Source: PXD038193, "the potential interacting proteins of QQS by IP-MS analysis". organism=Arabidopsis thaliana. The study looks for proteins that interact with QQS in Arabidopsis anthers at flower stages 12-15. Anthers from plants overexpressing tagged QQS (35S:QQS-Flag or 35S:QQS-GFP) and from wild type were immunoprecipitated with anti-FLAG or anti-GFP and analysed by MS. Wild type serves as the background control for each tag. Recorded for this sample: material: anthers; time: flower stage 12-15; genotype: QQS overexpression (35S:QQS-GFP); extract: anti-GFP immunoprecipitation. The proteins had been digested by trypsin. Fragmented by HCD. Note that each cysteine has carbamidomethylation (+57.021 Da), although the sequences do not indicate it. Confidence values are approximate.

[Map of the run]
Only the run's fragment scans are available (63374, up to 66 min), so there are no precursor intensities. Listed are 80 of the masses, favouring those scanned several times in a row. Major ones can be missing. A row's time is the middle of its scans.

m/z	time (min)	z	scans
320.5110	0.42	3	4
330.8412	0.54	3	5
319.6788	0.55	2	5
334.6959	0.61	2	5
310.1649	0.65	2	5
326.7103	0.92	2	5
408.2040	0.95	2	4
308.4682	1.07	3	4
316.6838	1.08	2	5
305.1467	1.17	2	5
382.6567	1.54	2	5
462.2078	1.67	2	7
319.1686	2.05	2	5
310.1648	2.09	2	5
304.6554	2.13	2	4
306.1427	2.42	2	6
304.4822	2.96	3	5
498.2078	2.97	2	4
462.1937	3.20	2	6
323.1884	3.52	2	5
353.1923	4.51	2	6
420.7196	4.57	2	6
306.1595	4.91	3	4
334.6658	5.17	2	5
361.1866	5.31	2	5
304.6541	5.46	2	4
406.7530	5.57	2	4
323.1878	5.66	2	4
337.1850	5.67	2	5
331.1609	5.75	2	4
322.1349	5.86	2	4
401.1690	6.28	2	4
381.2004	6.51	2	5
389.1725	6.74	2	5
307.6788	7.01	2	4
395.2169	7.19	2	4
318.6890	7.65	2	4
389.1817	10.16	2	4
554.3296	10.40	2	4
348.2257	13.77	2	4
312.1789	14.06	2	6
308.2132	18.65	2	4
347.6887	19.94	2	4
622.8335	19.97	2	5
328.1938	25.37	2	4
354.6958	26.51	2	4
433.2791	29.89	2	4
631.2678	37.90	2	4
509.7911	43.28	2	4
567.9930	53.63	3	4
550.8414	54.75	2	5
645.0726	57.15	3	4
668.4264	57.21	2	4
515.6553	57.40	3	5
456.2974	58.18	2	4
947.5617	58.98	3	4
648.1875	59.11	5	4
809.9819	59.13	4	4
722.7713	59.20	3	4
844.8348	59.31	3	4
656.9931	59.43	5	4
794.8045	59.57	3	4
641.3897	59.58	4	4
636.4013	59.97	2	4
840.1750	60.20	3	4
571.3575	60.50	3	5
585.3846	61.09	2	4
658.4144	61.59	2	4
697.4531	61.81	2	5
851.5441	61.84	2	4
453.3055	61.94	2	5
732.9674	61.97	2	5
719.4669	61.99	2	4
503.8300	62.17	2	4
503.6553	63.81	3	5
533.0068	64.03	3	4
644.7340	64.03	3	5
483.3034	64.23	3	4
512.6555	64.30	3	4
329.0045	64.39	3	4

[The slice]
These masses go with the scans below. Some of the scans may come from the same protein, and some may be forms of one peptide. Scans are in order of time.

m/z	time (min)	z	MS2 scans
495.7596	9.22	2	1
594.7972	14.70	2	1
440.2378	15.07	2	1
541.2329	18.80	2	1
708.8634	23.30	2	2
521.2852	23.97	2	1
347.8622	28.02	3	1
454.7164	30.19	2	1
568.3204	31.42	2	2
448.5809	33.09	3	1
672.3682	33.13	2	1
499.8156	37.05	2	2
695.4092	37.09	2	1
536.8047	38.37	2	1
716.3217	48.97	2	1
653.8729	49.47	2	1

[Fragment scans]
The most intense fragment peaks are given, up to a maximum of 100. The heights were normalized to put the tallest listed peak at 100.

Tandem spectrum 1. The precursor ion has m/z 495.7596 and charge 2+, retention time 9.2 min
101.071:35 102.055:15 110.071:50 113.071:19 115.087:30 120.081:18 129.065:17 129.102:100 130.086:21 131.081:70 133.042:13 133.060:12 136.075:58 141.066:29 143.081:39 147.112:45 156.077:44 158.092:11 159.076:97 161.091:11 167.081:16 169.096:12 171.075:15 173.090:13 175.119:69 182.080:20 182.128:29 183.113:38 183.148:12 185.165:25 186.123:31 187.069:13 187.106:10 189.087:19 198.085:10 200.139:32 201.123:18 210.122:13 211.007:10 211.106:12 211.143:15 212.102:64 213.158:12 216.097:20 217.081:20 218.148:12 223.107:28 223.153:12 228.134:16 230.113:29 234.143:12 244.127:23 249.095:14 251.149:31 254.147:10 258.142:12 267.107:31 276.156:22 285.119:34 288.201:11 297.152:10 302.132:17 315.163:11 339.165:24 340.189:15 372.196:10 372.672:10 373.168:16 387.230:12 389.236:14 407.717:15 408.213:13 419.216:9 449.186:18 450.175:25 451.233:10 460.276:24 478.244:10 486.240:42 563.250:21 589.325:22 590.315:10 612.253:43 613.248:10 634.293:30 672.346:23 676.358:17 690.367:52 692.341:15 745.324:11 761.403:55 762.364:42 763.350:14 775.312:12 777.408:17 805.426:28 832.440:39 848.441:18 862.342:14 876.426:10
Marked peaks: 147.112: y_1 +K | 276.156: y_2 +E | 389.236: y_3 +I | 460.276: y_4 +A | 690.367: y_6 +TE | 761.403: y_7 +A | 832.440: y_8 +A | 159.076: b_2 +AS | 230.113: b_3 +A | 129.102: y_1-H2O | 130.086: y_1-NH3 | 258.142: y_2-H2O | 372.196: y_7-H2O^2 | 407.717: y_8-H2O^2 | 408.213: y_8-NH3^2 | 451.233: y_9-H2O^2 | 141.066: b_2-H2O | 212.102: b_3-H2O | 131.081: a_2 | 244.127: int(AAT) | 302.132: int(ATE) | 102.055: Imm-E
Candidate sequences:
  ASAATEAIEK | almost certain, 99%

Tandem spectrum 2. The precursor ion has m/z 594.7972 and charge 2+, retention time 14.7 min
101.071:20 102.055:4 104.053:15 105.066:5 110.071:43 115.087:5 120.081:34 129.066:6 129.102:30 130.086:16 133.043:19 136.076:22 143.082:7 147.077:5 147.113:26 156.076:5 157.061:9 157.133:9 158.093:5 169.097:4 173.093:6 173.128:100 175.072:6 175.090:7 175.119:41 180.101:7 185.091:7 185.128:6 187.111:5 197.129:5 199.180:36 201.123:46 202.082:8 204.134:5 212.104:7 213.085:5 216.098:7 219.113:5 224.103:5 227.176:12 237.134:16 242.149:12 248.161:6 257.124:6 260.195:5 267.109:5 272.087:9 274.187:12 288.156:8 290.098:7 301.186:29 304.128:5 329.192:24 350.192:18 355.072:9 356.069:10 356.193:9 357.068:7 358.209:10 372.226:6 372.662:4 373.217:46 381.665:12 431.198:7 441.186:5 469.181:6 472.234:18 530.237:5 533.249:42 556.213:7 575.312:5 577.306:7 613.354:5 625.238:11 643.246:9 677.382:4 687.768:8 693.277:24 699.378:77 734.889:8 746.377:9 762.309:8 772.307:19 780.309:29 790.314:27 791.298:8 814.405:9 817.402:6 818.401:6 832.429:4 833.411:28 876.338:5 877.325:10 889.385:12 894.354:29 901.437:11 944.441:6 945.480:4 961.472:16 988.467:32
Marked peaks: 175.119: y_1 +R | 274.187: y_2 +V | 699.378: y_6 | 350.192: y_6^2 | 814.405: y_7 +D | 901.437: y_8 +S | 988.467: y_9 +S | 201.123: b_2 +SL | 288.156: b_3 +S | 158.093: y_1-NH3 | 173.128: a_2 | 272.087: int(SSD-H2O) | 290.098: int(SSD) | 101.071: Imm-Q | 102.055: Imm-E
Candidate sequences:
  SLSSDPAQEVR | almost certain, 99%
Likely co-fragmented peptide: MAEHSSFVNSCCPTR (3+), giving 373.217: y_3 | 533.249: y_4 | 643.246: b_6 | 693.277: y_5 | 780.309: y_6 | 790.314: b_7 | 889.385: b_8 | 894.354: y_7

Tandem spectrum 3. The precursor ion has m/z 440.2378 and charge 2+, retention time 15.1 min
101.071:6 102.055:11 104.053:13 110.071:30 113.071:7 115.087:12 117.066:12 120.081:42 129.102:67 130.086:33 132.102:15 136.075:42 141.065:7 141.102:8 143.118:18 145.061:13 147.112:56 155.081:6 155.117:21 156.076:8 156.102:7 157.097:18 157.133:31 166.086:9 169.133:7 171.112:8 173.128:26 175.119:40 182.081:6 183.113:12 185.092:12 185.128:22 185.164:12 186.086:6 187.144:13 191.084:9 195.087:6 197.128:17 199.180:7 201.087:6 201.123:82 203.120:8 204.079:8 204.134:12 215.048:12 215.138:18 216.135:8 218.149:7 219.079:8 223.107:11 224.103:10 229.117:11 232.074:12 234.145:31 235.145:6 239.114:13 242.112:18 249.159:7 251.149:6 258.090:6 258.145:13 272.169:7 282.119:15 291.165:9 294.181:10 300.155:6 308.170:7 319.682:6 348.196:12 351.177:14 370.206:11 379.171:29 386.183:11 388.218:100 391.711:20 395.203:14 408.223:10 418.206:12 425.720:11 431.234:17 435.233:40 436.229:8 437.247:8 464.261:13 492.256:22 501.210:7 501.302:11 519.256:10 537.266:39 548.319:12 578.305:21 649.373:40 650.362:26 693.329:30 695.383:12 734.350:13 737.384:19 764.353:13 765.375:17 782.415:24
Marked peaks: 147.112: y_1 +K | 234.145: y_2 +S | 291.165: y_3 +G | 388.218: y_4 +P | 501.302: y_5 +I | 319.682: y_6^2 +H | 695.383: y_7 +G | 348.196: y_7^2 | 782.415: y_8 +S | 391.711: y_8^2 | 185.092: b_2 +PS | 242.112: b_3 +G | 379.171: b_4 +H | 492.256: b_5 +I | 129.102: y_1-H2O | 130.086: y_1-NH3 | 216.135: y_2-H2O | 370.206: y_4-H2O | 224.103: b_3-H2O | 157.097: a_2 | 351.177: a_4 | 464.261: a_5 | 431.234: parent-H2O^2 | 282.119: int(SGH) | 308.170: int(GHI) | 395.203: int(SGHI) | 110.071: Imm-H
Candidate sequences:
  PSGHIPGSK | almost certain, 99%

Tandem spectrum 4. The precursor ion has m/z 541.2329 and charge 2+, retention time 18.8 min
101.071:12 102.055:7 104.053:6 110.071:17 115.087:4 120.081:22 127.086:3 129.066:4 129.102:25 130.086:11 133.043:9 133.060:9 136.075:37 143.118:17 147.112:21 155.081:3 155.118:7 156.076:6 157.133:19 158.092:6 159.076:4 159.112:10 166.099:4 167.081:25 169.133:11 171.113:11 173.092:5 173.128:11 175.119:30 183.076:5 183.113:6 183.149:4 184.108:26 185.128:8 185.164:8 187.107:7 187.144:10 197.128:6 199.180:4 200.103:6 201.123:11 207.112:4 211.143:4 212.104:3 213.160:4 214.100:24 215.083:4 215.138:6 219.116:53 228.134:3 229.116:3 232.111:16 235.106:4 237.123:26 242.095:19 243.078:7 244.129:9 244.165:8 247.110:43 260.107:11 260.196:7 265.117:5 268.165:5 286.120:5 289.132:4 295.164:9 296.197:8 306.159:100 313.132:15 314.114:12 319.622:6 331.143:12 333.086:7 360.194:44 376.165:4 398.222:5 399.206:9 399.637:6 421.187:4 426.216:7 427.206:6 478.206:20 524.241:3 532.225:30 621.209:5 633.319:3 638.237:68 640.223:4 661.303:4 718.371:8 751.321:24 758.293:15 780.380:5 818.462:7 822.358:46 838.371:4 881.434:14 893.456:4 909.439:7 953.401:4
Marked peaks: 175.119: y_1 +R | 306.159: y_2 +M | 421.187: y_3 +D | 478.206: y_4 +G | 638.237: y_5 +C | 319.622: y_5^2 | 751.321: y_6 +I | 376.165: y_6^2 | 822.358: y_7 +A | 953.401: y_8 +M | 260.107: b_2 +QM | 331.143: b_3 +A | 158.092: y_1-NH3 | 289.132: y_2-NH3 | 621.209: y_5-NH3 | 242.095: b_2-H2O | 243.078: b_2-NH3 | 313.132: b_3-H2O | 314.114: b_3-NH3 | 426.216: b_4-H2O | 758.293: b_7-H2O | 101.071: a_1 | 232.111: a_2 | 532.225: parent-H2O^2 | 333.086: int(CGD) | 104.053: Imm-M | 133.043: Imm-C(cam)
Candidate sequences:
  QMAICGDMR | almost certain, 99%

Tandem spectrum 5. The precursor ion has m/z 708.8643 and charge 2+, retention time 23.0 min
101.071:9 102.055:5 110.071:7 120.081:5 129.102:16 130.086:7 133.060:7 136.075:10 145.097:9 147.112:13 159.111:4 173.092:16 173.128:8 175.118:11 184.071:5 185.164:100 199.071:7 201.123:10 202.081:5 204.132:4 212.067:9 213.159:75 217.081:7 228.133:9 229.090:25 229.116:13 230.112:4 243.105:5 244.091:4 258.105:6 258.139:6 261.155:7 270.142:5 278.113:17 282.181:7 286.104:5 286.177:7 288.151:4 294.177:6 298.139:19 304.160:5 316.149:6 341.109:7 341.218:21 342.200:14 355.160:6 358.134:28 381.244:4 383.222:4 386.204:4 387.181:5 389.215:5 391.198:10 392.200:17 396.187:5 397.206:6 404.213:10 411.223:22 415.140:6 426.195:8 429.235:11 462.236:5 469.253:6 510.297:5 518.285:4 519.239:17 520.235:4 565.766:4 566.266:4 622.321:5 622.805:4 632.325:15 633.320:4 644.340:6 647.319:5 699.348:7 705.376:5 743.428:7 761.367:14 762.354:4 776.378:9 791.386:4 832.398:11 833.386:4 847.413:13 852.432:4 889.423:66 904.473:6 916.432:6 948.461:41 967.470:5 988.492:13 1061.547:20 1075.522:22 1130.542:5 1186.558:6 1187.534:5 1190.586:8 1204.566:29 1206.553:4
Marked peaks: 147.112: y_1 +K | 404.213: y_3 +QE | 519.239: y_4 +D | 632.325: y_5 +I | 761.367: y_6 +E | 832.398: y_7 +A | 889.423: y_8 +G | 988.492: y_9 +V | 1075.522: y_10 +S | 1204.566: y_11 +E | 213.159: b_2 +IV | 342.200: b_3 +E | 429.235: b_4 +S | 129.102: y_1-H2O | 130.086: y_1-NH3 | 386.204: y_3-H2O | 1186.558: y_11-H2O | 1187.534: y_11-NH3 | 411.223: b_4-H2O | 185.164: a_2 | 199.071: int(ES-H2O) | 201.123: int(VE-CO) | 217.081: int(ES) | 228.133: int(VGA) | 229.116: int(VE) | 244.091: int(DQ) | 298.139: int(VES-H2O) | 316.149: int(VES) | 101.071: Imm-Q | 102.055: Imm-E
Candidate sequences:
  IVESVGAEIDQEK | almost certain, 99%

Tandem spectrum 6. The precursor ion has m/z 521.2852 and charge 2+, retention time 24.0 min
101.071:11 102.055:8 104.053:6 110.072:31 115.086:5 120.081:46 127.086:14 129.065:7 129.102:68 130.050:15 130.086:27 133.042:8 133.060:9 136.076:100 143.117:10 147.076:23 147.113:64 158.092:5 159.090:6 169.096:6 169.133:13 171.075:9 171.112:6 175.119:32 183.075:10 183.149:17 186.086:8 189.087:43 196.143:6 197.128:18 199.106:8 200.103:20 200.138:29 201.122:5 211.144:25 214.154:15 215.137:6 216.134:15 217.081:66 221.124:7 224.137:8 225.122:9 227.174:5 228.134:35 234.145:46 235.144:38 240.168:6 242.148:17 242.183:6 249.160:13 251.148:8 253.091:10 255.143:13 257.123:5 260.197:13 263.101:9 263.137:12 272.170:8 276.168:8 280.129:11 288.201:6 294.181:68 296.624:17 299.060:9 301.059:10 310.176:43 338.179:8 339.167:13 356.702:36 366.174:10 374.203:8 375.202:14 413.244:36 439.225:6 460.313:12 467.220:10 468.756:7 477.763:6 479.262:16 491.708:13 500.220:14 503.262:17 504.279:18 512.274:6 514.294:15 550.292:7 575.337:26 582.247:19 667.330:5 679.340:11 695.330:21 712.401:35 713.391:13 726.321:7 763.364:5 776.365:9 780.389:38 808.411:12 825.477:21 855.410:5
Marked peaks: 147.113: y_1 +K | 234.145: y_2 +S | 460.313: y_4 +LL | 575.337: y_5 +D | 712.401: y_6 +H | 356.702: y_6^2 | 825.477: y_7 +L | 413.244: y_7^2 | 477.763: y_8^2 +E | 217.081: b_2 +SE | 467.220: b_4 +LH | 582.247: b_5 +D | 695.330: b_6 +L | 808.411: b_7 +L | 129.102: y_1-H2O | 130.086: y_1-NH3 | 216.134: y_2-H2O | 468.756: y_8-H2O^2 | 339.167: b_6-H2O^2 | 439.225: b_8-H2O^2 | 189.087: a_2 | 512.274: parent-H2O^2 | 366.174: int(LHD) | 479.262: int(LHDL) | 102.055: Imm-E | 110.072: Imm-H
Candidate sequences:
  SELHDLLSK | almost certain, 99%

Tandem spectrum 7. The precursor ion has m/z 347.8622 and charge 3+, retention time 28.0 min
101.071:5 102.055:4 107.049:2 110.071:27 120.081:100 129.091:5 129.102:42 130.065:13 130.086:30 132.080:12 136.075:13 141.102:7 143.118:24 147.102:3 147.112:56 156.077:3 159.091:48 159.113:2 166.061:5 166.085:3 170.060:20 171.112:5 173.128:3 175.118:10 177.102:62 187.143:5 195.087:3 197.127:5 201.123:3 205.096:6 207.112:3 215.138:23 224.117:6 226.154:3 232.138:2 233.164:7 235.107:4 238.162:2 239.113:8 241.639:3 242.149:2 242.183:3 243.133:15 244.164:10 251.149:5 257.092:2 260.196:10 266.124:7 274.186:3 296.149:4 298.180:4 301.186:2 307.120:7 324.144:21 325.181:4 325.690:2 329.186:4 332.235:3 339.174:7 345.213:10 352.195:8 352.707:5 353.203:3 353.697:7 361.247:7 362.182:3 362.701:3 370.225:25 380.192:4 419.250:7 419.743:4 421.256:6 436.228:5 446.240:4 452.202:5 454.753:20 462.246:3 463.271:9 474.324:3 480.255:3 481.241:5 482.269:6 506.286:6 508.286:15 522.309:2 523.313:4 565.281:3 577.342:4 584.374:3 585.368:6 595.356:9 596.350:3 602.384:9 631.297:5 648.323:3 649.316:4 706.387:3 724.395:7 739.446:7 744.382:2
Marked peaks: 147.112: y_1 +K | 244.164: y_2 +P | 345.213: y_3 +T | 482.269: y_4 +H | 241.639: y_4^2 | 595.356: y_5 +I | 298.180: y_5^2 | 724.395: y_6 +E | 362.701: y_6^2 | 419.250: y_7^2 +L | 205.096: b_2 +GF | 129.102: y_1-H2O | 130.086: y_1-NH3 | 226.154: y_2-H2O | 577.342: y_5-H2O | 706.387: y_6-H2O | 353.697: y_6-H2O^2 | 177.102: a_2 | 352.195: int(IHT) | 362.182: int(EIH-H2O) | 380.192: int(EIH) | 481.241: int(EIHT) | 102.055: Imm-E | 110.071: Imm-H | 120.081: Imm-F
Candidate sequences:
  GFLEIHTPK | almost certain, 99%

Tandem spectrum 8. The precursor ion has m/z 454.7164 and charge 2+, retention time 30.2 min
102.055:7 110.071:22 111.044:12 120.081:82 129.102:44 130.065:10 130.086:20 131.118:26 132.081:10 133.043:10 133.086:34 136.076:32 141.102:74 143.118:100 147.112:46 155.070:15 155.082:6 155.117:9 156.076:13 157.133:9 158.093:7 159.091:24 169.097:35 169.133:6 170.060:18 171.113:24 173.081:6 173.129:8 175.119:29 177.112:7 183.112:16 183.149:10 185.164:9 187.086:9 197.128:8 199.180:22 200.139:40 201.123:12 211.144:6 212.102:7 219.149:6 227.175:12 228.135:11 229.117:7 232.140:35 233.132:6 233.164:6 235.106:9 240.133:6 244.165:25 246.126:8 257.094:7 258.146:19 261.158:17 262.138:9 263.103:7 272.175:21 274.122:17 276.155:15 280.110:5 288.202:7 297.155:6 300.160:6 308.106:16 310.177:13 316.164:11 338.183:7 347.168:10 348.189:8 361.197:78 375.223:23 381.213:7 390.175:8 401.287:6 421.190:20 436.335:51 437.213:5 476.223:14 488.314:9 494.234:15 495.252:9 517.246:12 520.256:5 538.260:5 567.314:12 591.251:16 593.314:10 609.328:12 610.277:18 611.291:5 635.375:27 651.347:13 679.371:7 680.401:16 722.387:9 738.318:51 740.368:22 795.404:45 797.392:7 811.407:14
Marked peaks: 175.119: y_1 +R | 361.197: y_2 +W | 476.223: y_3 +D | 591.251: y_4 +D | 738.318: y_5 +F | 171.113: b_2 +AV | 158.093: y_1-NH3 | 143.118: a_2 | 120.081: Imm-F | 159.091: Imm-W
Candidate sequences:
  AVFDDWR | highly likely, 95%

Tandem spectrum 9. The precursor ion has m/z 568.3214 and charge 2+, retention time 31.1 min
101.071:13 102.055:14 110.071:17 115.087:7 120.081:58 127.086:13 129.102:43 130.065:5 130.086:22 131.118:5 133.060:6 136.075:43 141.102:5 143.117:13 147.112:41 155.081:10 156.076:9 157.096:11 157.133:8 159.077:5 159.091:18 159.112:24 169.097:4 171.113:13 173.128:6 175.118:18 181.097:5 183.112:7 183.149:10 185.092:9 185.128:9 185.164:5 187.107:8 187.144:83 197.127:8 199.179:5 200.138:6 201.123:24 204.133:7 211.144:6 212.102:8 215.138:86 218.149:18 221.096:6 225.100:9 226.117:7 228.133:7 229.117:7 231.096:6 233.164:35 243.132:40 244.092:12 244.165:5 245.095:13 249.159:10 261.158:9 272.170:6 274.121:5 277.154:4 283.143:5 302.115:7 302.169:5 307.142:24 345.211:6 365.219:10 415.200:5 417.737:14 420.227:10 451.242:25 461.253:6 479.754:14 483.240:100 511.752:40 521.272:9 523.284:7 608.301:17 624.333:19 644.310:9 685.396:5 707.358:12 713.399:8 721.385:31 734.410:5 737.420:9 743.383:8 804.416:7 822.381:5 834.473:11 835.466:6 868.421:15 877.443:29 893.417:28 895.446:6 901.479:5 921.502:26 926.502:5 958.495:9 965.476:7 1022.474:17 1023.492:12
Marked peaks: 147.112: y_1 +K | 523.284: y_4 +FQT | 624.333: y_5 +T | 737.420: y_6 +I | 834.473: y_7 +P | 417.737: y_7^2 | 921.502: y_8 +S | 461.253: y_8^2 | 215.138: b_2 +TI | 302.169: b_3 +S | 129.102: y_1-H2O | 130.086: y_1-NH3 | 197.127: b_2-H2O | 187.144: a_2 | 101.071: Imm-Q | 120.081: Imm-F
Candidate sequences:
  TISPITFQTK | almost certain, 99%

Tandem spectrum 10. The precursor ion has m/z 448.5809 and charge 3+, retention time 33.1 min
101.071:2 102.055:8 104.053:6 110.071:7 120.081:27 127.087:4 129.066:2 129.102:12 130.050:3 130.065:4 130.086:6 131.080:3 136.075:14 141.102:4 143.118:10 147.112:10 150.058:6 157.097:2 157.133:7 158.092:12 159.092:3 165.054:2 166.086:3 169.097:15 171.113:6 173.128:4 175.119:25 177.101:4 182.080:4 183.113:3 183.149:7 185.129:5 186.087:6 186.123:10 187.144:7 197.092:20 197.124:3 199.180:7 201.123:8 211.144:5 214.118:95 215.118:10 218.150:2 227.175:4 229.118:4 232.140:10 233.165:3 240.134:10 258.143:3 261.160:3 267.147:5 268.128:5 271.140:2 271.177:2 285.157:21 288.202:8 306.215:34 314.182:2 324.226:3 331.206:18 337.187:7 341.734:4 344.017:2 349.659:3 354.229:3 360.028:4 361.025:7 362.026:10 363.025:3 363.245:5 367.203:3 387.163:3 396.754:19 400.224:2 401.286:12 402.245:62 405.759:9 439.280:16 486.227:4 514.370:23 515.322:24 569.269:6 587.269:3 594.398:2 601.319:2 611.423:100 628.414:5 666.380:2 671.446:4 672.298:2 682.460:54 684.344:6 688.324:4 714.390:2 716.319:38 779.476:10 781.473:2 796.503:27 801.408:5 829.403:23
Marked peaks: 175.119: y_1 +R | 232.140: y_2 +G | 331.206: y_3 +V | 402.245: y_4 +A | 515.322: y_5 +I | 628.414: y_6 +L | 387.163: b_3 +DRD | 486.227: b_4 +V | 587.269: b_5 +T | 716.319: b_6 +E | 829.403: b_7 +L | 158.092: y_1-NH3 | 314.182: y_3-NH3 | 569.269: b_5-H2O | 349.659: b_6-H2O^2 | 688.324: a_6 | 801.408: a_7 | 102.055: Imm-E
Candidate sequences:
  DRDVTELIAVGR | almost certain, 99%
Likely co-fragmented peptide: VNAPLLLR (2+), giving 214.118: b_2 | 285.157: b_3 | 288.202: y_2 | 401.286: y_3 | 514.370: y_4 | 611.423: y_5 | 682.460: y_6 | 796.503: y_7

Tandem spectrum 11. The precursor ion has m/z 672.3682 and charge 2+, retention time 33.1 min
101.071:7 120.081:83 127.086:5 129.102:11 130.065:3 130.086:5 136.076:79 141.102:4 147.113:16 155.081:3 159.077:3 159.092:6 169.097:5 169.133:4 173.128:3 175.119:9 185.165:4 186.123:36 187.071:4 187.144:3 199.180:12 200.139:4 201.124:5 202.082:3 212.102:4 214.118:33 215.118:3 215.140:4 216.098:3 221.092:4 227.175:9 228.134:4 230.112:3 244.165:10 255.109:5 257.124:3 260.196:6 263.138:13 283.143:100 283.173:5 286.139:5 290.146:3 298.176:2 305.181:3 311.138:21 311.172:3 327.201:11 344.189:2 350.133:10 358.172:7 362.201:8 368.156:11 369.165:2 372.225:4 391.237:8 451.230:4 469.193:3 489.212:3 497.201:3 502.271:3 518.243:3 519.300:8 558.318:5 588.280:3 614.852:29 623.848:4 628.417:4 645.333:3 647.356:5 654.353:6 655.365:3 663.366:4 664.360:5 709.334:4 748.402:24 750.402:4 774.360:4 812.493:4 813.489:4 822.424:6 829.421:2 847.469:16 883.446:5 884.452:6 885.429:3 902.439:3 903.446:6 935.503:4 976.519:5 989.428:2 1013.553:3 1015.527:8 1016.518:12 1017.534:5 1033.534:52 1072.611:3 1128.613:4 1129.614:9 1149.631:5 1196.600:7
The same neutral mass as scan 10, in a different charge state and at about the same time. Shared peaks include scan 10's b_7, y_1 and y_6.
Marked peaks: 175.119: y_1 +R | 628.417: y_6 | 1072.611: y_10 | 614.852: y_11^2 +R | 829.421: b_7 | 215.118: y_2-NH3 | 255.109: b_2-NH3 | 663.366: parent-H2O^2
Candidate sequences:
  DRDVTELIAVGR | highly likely, 90%
Likely co-fragmented peptide: FYGEVTQQMLK (2+), giving 147.113: y_1 | 260.196: y_2 | 311.138: b_2 | 391.237: y_3 | 519.300: y_4 | 647.356: y_5 | 748.402: y_6 | 847.469: y_7 | 976.519: y_8 | 1033.534: y_9 | 1196.600: y_10

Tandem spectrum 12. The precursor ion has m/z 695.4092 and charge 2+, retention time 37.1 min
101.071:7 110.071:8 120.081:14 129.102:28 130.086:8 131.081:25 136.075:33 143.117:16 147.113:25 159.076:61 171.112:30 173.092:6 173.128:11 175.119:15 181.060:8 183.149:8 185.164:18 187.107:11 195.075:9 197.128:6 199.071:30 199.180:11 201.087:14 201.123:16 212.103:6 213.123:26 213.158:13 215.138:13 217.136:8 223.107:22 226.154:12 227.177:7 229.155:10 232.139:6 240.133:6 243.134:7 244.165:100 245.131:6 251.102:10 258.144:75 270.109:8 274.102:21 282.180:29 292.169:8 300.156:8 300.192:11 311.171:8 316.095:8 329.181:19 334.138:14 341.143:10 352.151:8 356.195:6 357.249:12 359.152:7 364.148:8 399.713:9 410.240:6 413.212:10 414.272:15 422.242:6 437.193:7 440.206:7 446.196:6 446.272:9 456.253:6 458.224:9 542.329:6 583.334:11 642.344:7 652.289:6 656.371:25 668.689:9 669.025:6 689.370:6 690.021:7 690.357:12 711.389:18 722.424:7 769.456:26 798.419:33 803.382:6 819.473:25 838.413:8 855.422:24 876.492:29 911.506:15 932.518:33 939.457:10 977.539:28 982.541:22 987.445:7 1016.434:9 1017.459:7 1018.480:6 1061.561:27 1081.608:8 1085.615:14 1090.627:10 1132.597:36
Marked peaks: 147.113: y_1 +K | 357.249: y_3 +PI | 722.424: y_7 | 819.473: y_8 +P | 410.240: y_8^2 | 876.492: y_9 +G | 977.539: y_10 +T | 1090.627: y_11 +L | 187.107: b_2 +VS | 300.192: b_3 +I | 129.102: y_1-H2O | 130.086: y_1-NH3 | 282.180: b_3-H2O
Candidate sequences:
  VSILTGPPGPNPIK | highly likely, 90%

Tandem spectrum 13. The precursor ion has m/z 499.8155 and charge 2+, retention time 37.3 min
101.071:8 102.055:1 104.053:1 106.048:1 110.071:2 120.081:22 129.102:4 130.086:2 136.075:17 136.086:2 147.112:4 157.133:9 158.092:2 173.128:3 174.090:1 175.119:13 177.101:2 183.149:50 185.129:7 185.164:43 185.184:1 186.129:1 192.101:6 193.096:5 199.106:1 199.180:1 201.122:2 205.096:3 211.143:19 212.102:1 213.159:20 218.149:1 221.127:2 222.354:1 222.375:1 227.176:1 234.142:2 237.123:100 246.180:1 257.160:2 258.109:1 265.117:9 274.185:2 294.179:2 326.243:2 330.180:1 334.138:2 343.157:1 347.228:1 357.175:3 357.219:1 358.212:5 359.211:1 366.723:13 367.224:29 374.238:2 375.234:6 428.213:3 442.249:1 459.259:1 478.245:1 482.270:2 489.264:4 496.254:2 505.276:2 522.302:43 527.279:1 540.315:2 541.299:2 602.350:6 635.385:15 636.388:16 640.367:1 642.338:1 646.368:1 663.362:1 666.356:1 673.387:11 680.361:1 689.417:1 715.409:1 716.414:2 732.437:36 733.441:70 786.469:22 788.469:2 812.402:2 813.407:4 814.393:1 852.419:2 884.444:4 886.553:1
Marked peaks: 147.112: y_1 +K | 246.180: y_2 +V | 374.238: y_3 +Q | 489.264: y_4 +D | 602.350: y_5 +L | 673.387: y_6 +A | 786.469: y_7 +L | 213.159: b_2 +LV | 326.243: b_3 +L | 129.102: y_1-H2O | 130.086: y_1-NH3 | 185.164: a_2 | 101.071: Imm-Q
Candidate sequences:
  LVLALDQVK | highly likely, 95%

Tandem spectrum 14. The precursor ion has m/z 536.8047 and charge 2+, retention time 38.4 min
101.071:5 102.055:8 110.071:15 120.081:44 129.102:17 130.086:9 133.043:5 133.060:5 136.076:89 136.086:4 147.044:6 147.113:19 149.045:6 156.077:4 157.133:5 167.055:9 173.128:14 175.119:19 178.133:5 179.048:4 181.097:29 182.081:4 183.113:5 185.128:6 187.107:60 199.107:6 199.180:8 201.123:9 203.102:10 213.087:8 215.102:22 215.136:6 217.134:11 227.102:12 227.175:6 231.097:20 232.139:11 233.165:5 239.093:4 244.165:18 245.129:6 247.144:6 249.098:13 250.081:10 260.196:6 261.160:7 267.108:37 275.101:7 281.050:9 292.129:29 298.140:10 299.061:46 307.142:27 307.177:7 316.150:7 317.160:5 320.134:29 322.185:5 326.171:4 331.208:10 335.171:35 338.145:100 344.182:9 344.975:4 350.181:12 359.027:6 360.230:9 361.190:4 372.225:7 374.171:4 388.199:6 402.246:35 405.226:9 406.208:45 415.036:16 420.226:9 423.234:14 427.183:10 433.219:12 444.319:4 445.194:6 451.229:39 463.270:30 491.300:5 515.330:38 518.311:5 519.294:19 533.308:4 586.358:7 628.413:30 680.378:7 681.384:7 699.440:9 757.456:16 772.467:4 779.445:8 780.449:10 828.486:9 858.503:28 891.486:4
Relative to scan 10, the neutral mass is about 271.13 Da lighter. The peaks in common include scan 10's y_1, y_2, y_3, y_4, y_5 and y_6. Shifted by that mass: that scan's b_4 to 215.102 (b_2 here), b_5 to 316.150 (b_3 here), b_6 to 445.194 (b_4 here).
Marked peaks: 175.119: y_1 +R | 232.139: y_2 +G | 331.208: y_3 +V | 402.246: y_4 +A | 515.330: y_5 +I | 628.413: y_6 +L | 757.456: y_7 +E | 858.503: y_8 +T | 215.102: b_2 +DV | 316.150: b_3 +T | 445.194: b_4 +E | 298.140: b_3-H2O | 427.183: b_4-H2O | 187.107: a_2 | 326.171: int(TEL-H2O) | 344.182: int(TEL) | 102.055: Imm-E
Candidate sequences:
  DVTELIAVGR | almost certain, 99%
Likely co-fragmented peptide: YQVFLICK (2+), giving 147.113: y_1 | 292.129: b_2 | 307.142: y_2 | 420.226: y_3 | 533.308: y_4 | 680.378: y_5 | 779.445: y_6

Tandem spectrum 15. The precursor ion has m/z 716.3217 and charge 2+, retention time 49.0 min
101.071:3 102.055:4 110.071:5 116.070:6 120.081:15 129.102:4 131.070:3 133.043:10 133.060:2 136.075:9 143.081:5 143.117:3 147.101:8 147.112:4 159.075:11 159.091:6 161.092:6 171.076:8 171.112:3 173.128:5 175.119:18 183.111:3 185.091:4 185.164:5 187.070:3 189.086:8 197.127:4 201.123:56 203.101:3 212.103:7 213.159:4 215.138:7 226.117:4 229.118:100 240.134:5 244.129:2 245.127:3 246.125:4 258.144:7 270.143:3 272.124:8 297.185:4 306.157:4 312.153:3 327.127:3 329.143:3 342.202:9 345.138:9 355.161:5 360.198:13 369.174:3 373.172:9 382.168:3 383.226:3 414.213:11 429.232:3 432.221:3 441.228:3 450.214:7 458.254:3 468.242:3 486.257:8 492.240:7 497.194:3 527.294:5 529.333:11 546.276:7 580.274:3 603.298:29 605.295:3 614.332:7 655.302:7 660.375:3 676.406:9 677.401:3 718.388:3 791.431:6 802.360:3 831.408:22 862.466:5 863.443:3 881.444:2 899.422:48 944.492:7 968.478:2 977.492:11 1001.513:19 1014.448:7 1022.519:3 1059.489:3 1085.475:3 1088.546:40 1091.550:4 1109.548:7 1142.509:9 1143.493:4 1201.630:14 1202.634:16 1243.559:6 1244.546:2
Marked peaks: 175.119: y_1 +R | 306.157: y_2 +M | 492.240: y_3 +W | 655.302: y_4 +Y | 802.360: y_5 +F | 899.422: y_6 +P | 450.214: y_6^2 | 1014.448: y_7 +D | 1085.475: y_8 +A | 1142.509: y_9 +G | 1243.559: y_10 +T | 189.086: b_2 +ST | 171.076: b_2-H2O | 272.124: b_3-H2O | 329.143: b_4-H2O | 161.092: a_2 | 345.138: int(TGAD) | 120.081: Imm-F | 136.075: Imm-Y | 159.091: Imm-W
Candidate sequences:
  STTGADPFYWMR | almost certain, 99%

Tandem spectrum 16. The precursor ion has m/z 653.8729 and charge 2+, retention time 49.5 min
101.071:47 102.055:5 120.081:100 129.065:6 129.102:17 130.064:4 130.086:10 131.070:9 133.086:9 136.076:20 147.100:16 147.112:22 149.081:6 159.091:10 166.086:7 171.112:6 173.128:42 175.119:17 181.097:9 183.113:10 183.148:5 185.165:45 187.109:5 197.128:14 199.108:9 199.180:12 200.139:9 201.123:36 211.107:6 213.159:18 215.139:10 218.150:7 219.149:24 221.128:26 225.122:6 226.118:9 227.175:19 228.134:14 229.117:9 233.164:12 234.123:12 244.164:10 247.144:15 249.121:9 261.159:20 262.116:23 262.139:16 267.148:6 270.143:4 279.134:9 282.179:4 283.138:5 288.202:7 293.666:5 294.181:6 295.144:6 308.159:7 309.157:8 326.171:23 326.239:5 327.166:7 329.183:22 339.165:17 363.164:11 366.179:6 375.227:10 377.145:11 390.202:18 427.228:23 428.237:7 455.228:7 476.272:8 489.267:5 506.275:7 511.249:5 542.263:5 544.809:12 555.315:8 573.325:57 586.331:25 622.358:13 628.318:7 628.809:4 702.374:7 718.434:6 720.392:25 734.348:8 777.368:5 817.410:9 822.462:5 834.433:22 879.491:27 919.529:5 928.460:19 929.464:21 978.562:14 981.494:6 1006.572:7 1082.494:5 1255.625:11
Marked peaks: 147.112: y_1 +K | 218.150: y_2 +A | 622.358: y_6 | 822.462: y_8 +SI | 879.491: y_9 +G | 978.562: y_10 +V | 201.123: b_2 +SL | 329.183: b_3 +Q | 129.102: y_1-H2O | 130.086: y_1-NH3 | 200.139: y_2-H2O | 544.809: y_11-H2O^2 | 183.113: b_2-H2O | 173.128: a_2 | 101.071: Imm-Q | 120.081: Imm-F
Candidate sequences:
  SLQVGSIGSFLAK | highly likely, 90%

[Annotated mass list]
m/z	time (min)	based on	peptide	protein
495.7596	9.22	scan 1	ASAATEAIEK	STR2
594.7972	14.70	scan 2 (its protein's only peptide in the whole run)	SLSSDPAQEVR	At3g58180 (rests on one peptide)
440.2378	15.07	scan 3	PSGHIPGSK	STR2
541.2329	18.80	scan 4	QMAICGDMR	At4g26870
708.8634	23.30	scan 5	IVESVGAEIDQEK	RPP2E
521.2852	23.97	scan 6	SELHDLLSK	ARL8A (or a close relative)
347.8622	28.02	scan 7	GFLEIHTPK	At4g26870
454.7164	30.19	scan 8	AVFDDWR	CLD1
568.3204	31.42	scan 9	TISPITFQTK	STR2
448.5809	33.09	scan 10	DRDVTELIAVGR	RPP2E
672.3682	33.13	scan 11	DRDVTELIAVGR	RPP2E
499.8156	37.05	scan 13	LVLALDQVK	STR2
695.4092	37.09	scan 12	VSILTGPPGPNPIK	CLD1
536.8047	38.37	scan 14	DVTELIAVGR	RPP2E
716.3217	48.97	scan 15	STTGADPFYWMR	Translocon Sec61/SecY plug domain-containing protein (A0A654EF34)
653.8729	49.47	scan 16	SLQVGSIGSFLAK	At2g35920

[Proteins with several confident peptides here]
- Scans 1, 3, 9 and 13: 4 peptides of Thiosulfate/3-mercaptopyruvate sulfurtransferase 2 (STR2, Q24JL3). These scans cover residues 183-192, 198-207, 212-220 and 251-259 of its 342 residues.
- Scans 4 and 7: 2 peptides of Aspartate--tRNA ligase 1, cytoplasmic (At4g26870, Q8H104). These scans cover residues 245-253 and 286-294 of its 532 residues.
- Scans 5, 10, 11 and 14: 3 peptides of Large ribosomal subunit protein P2v (RPP2E, Q9LUK2). These scans cover residues 26-38 and 48-59 of its 114 residues.
- Scans 8 and 12: 2 peptides of Alpha/beta-Hydrolases superfamily protein (CLD1, F4KBJ3). These scans cover residues 211-217 and 287-300 of its 374 residues.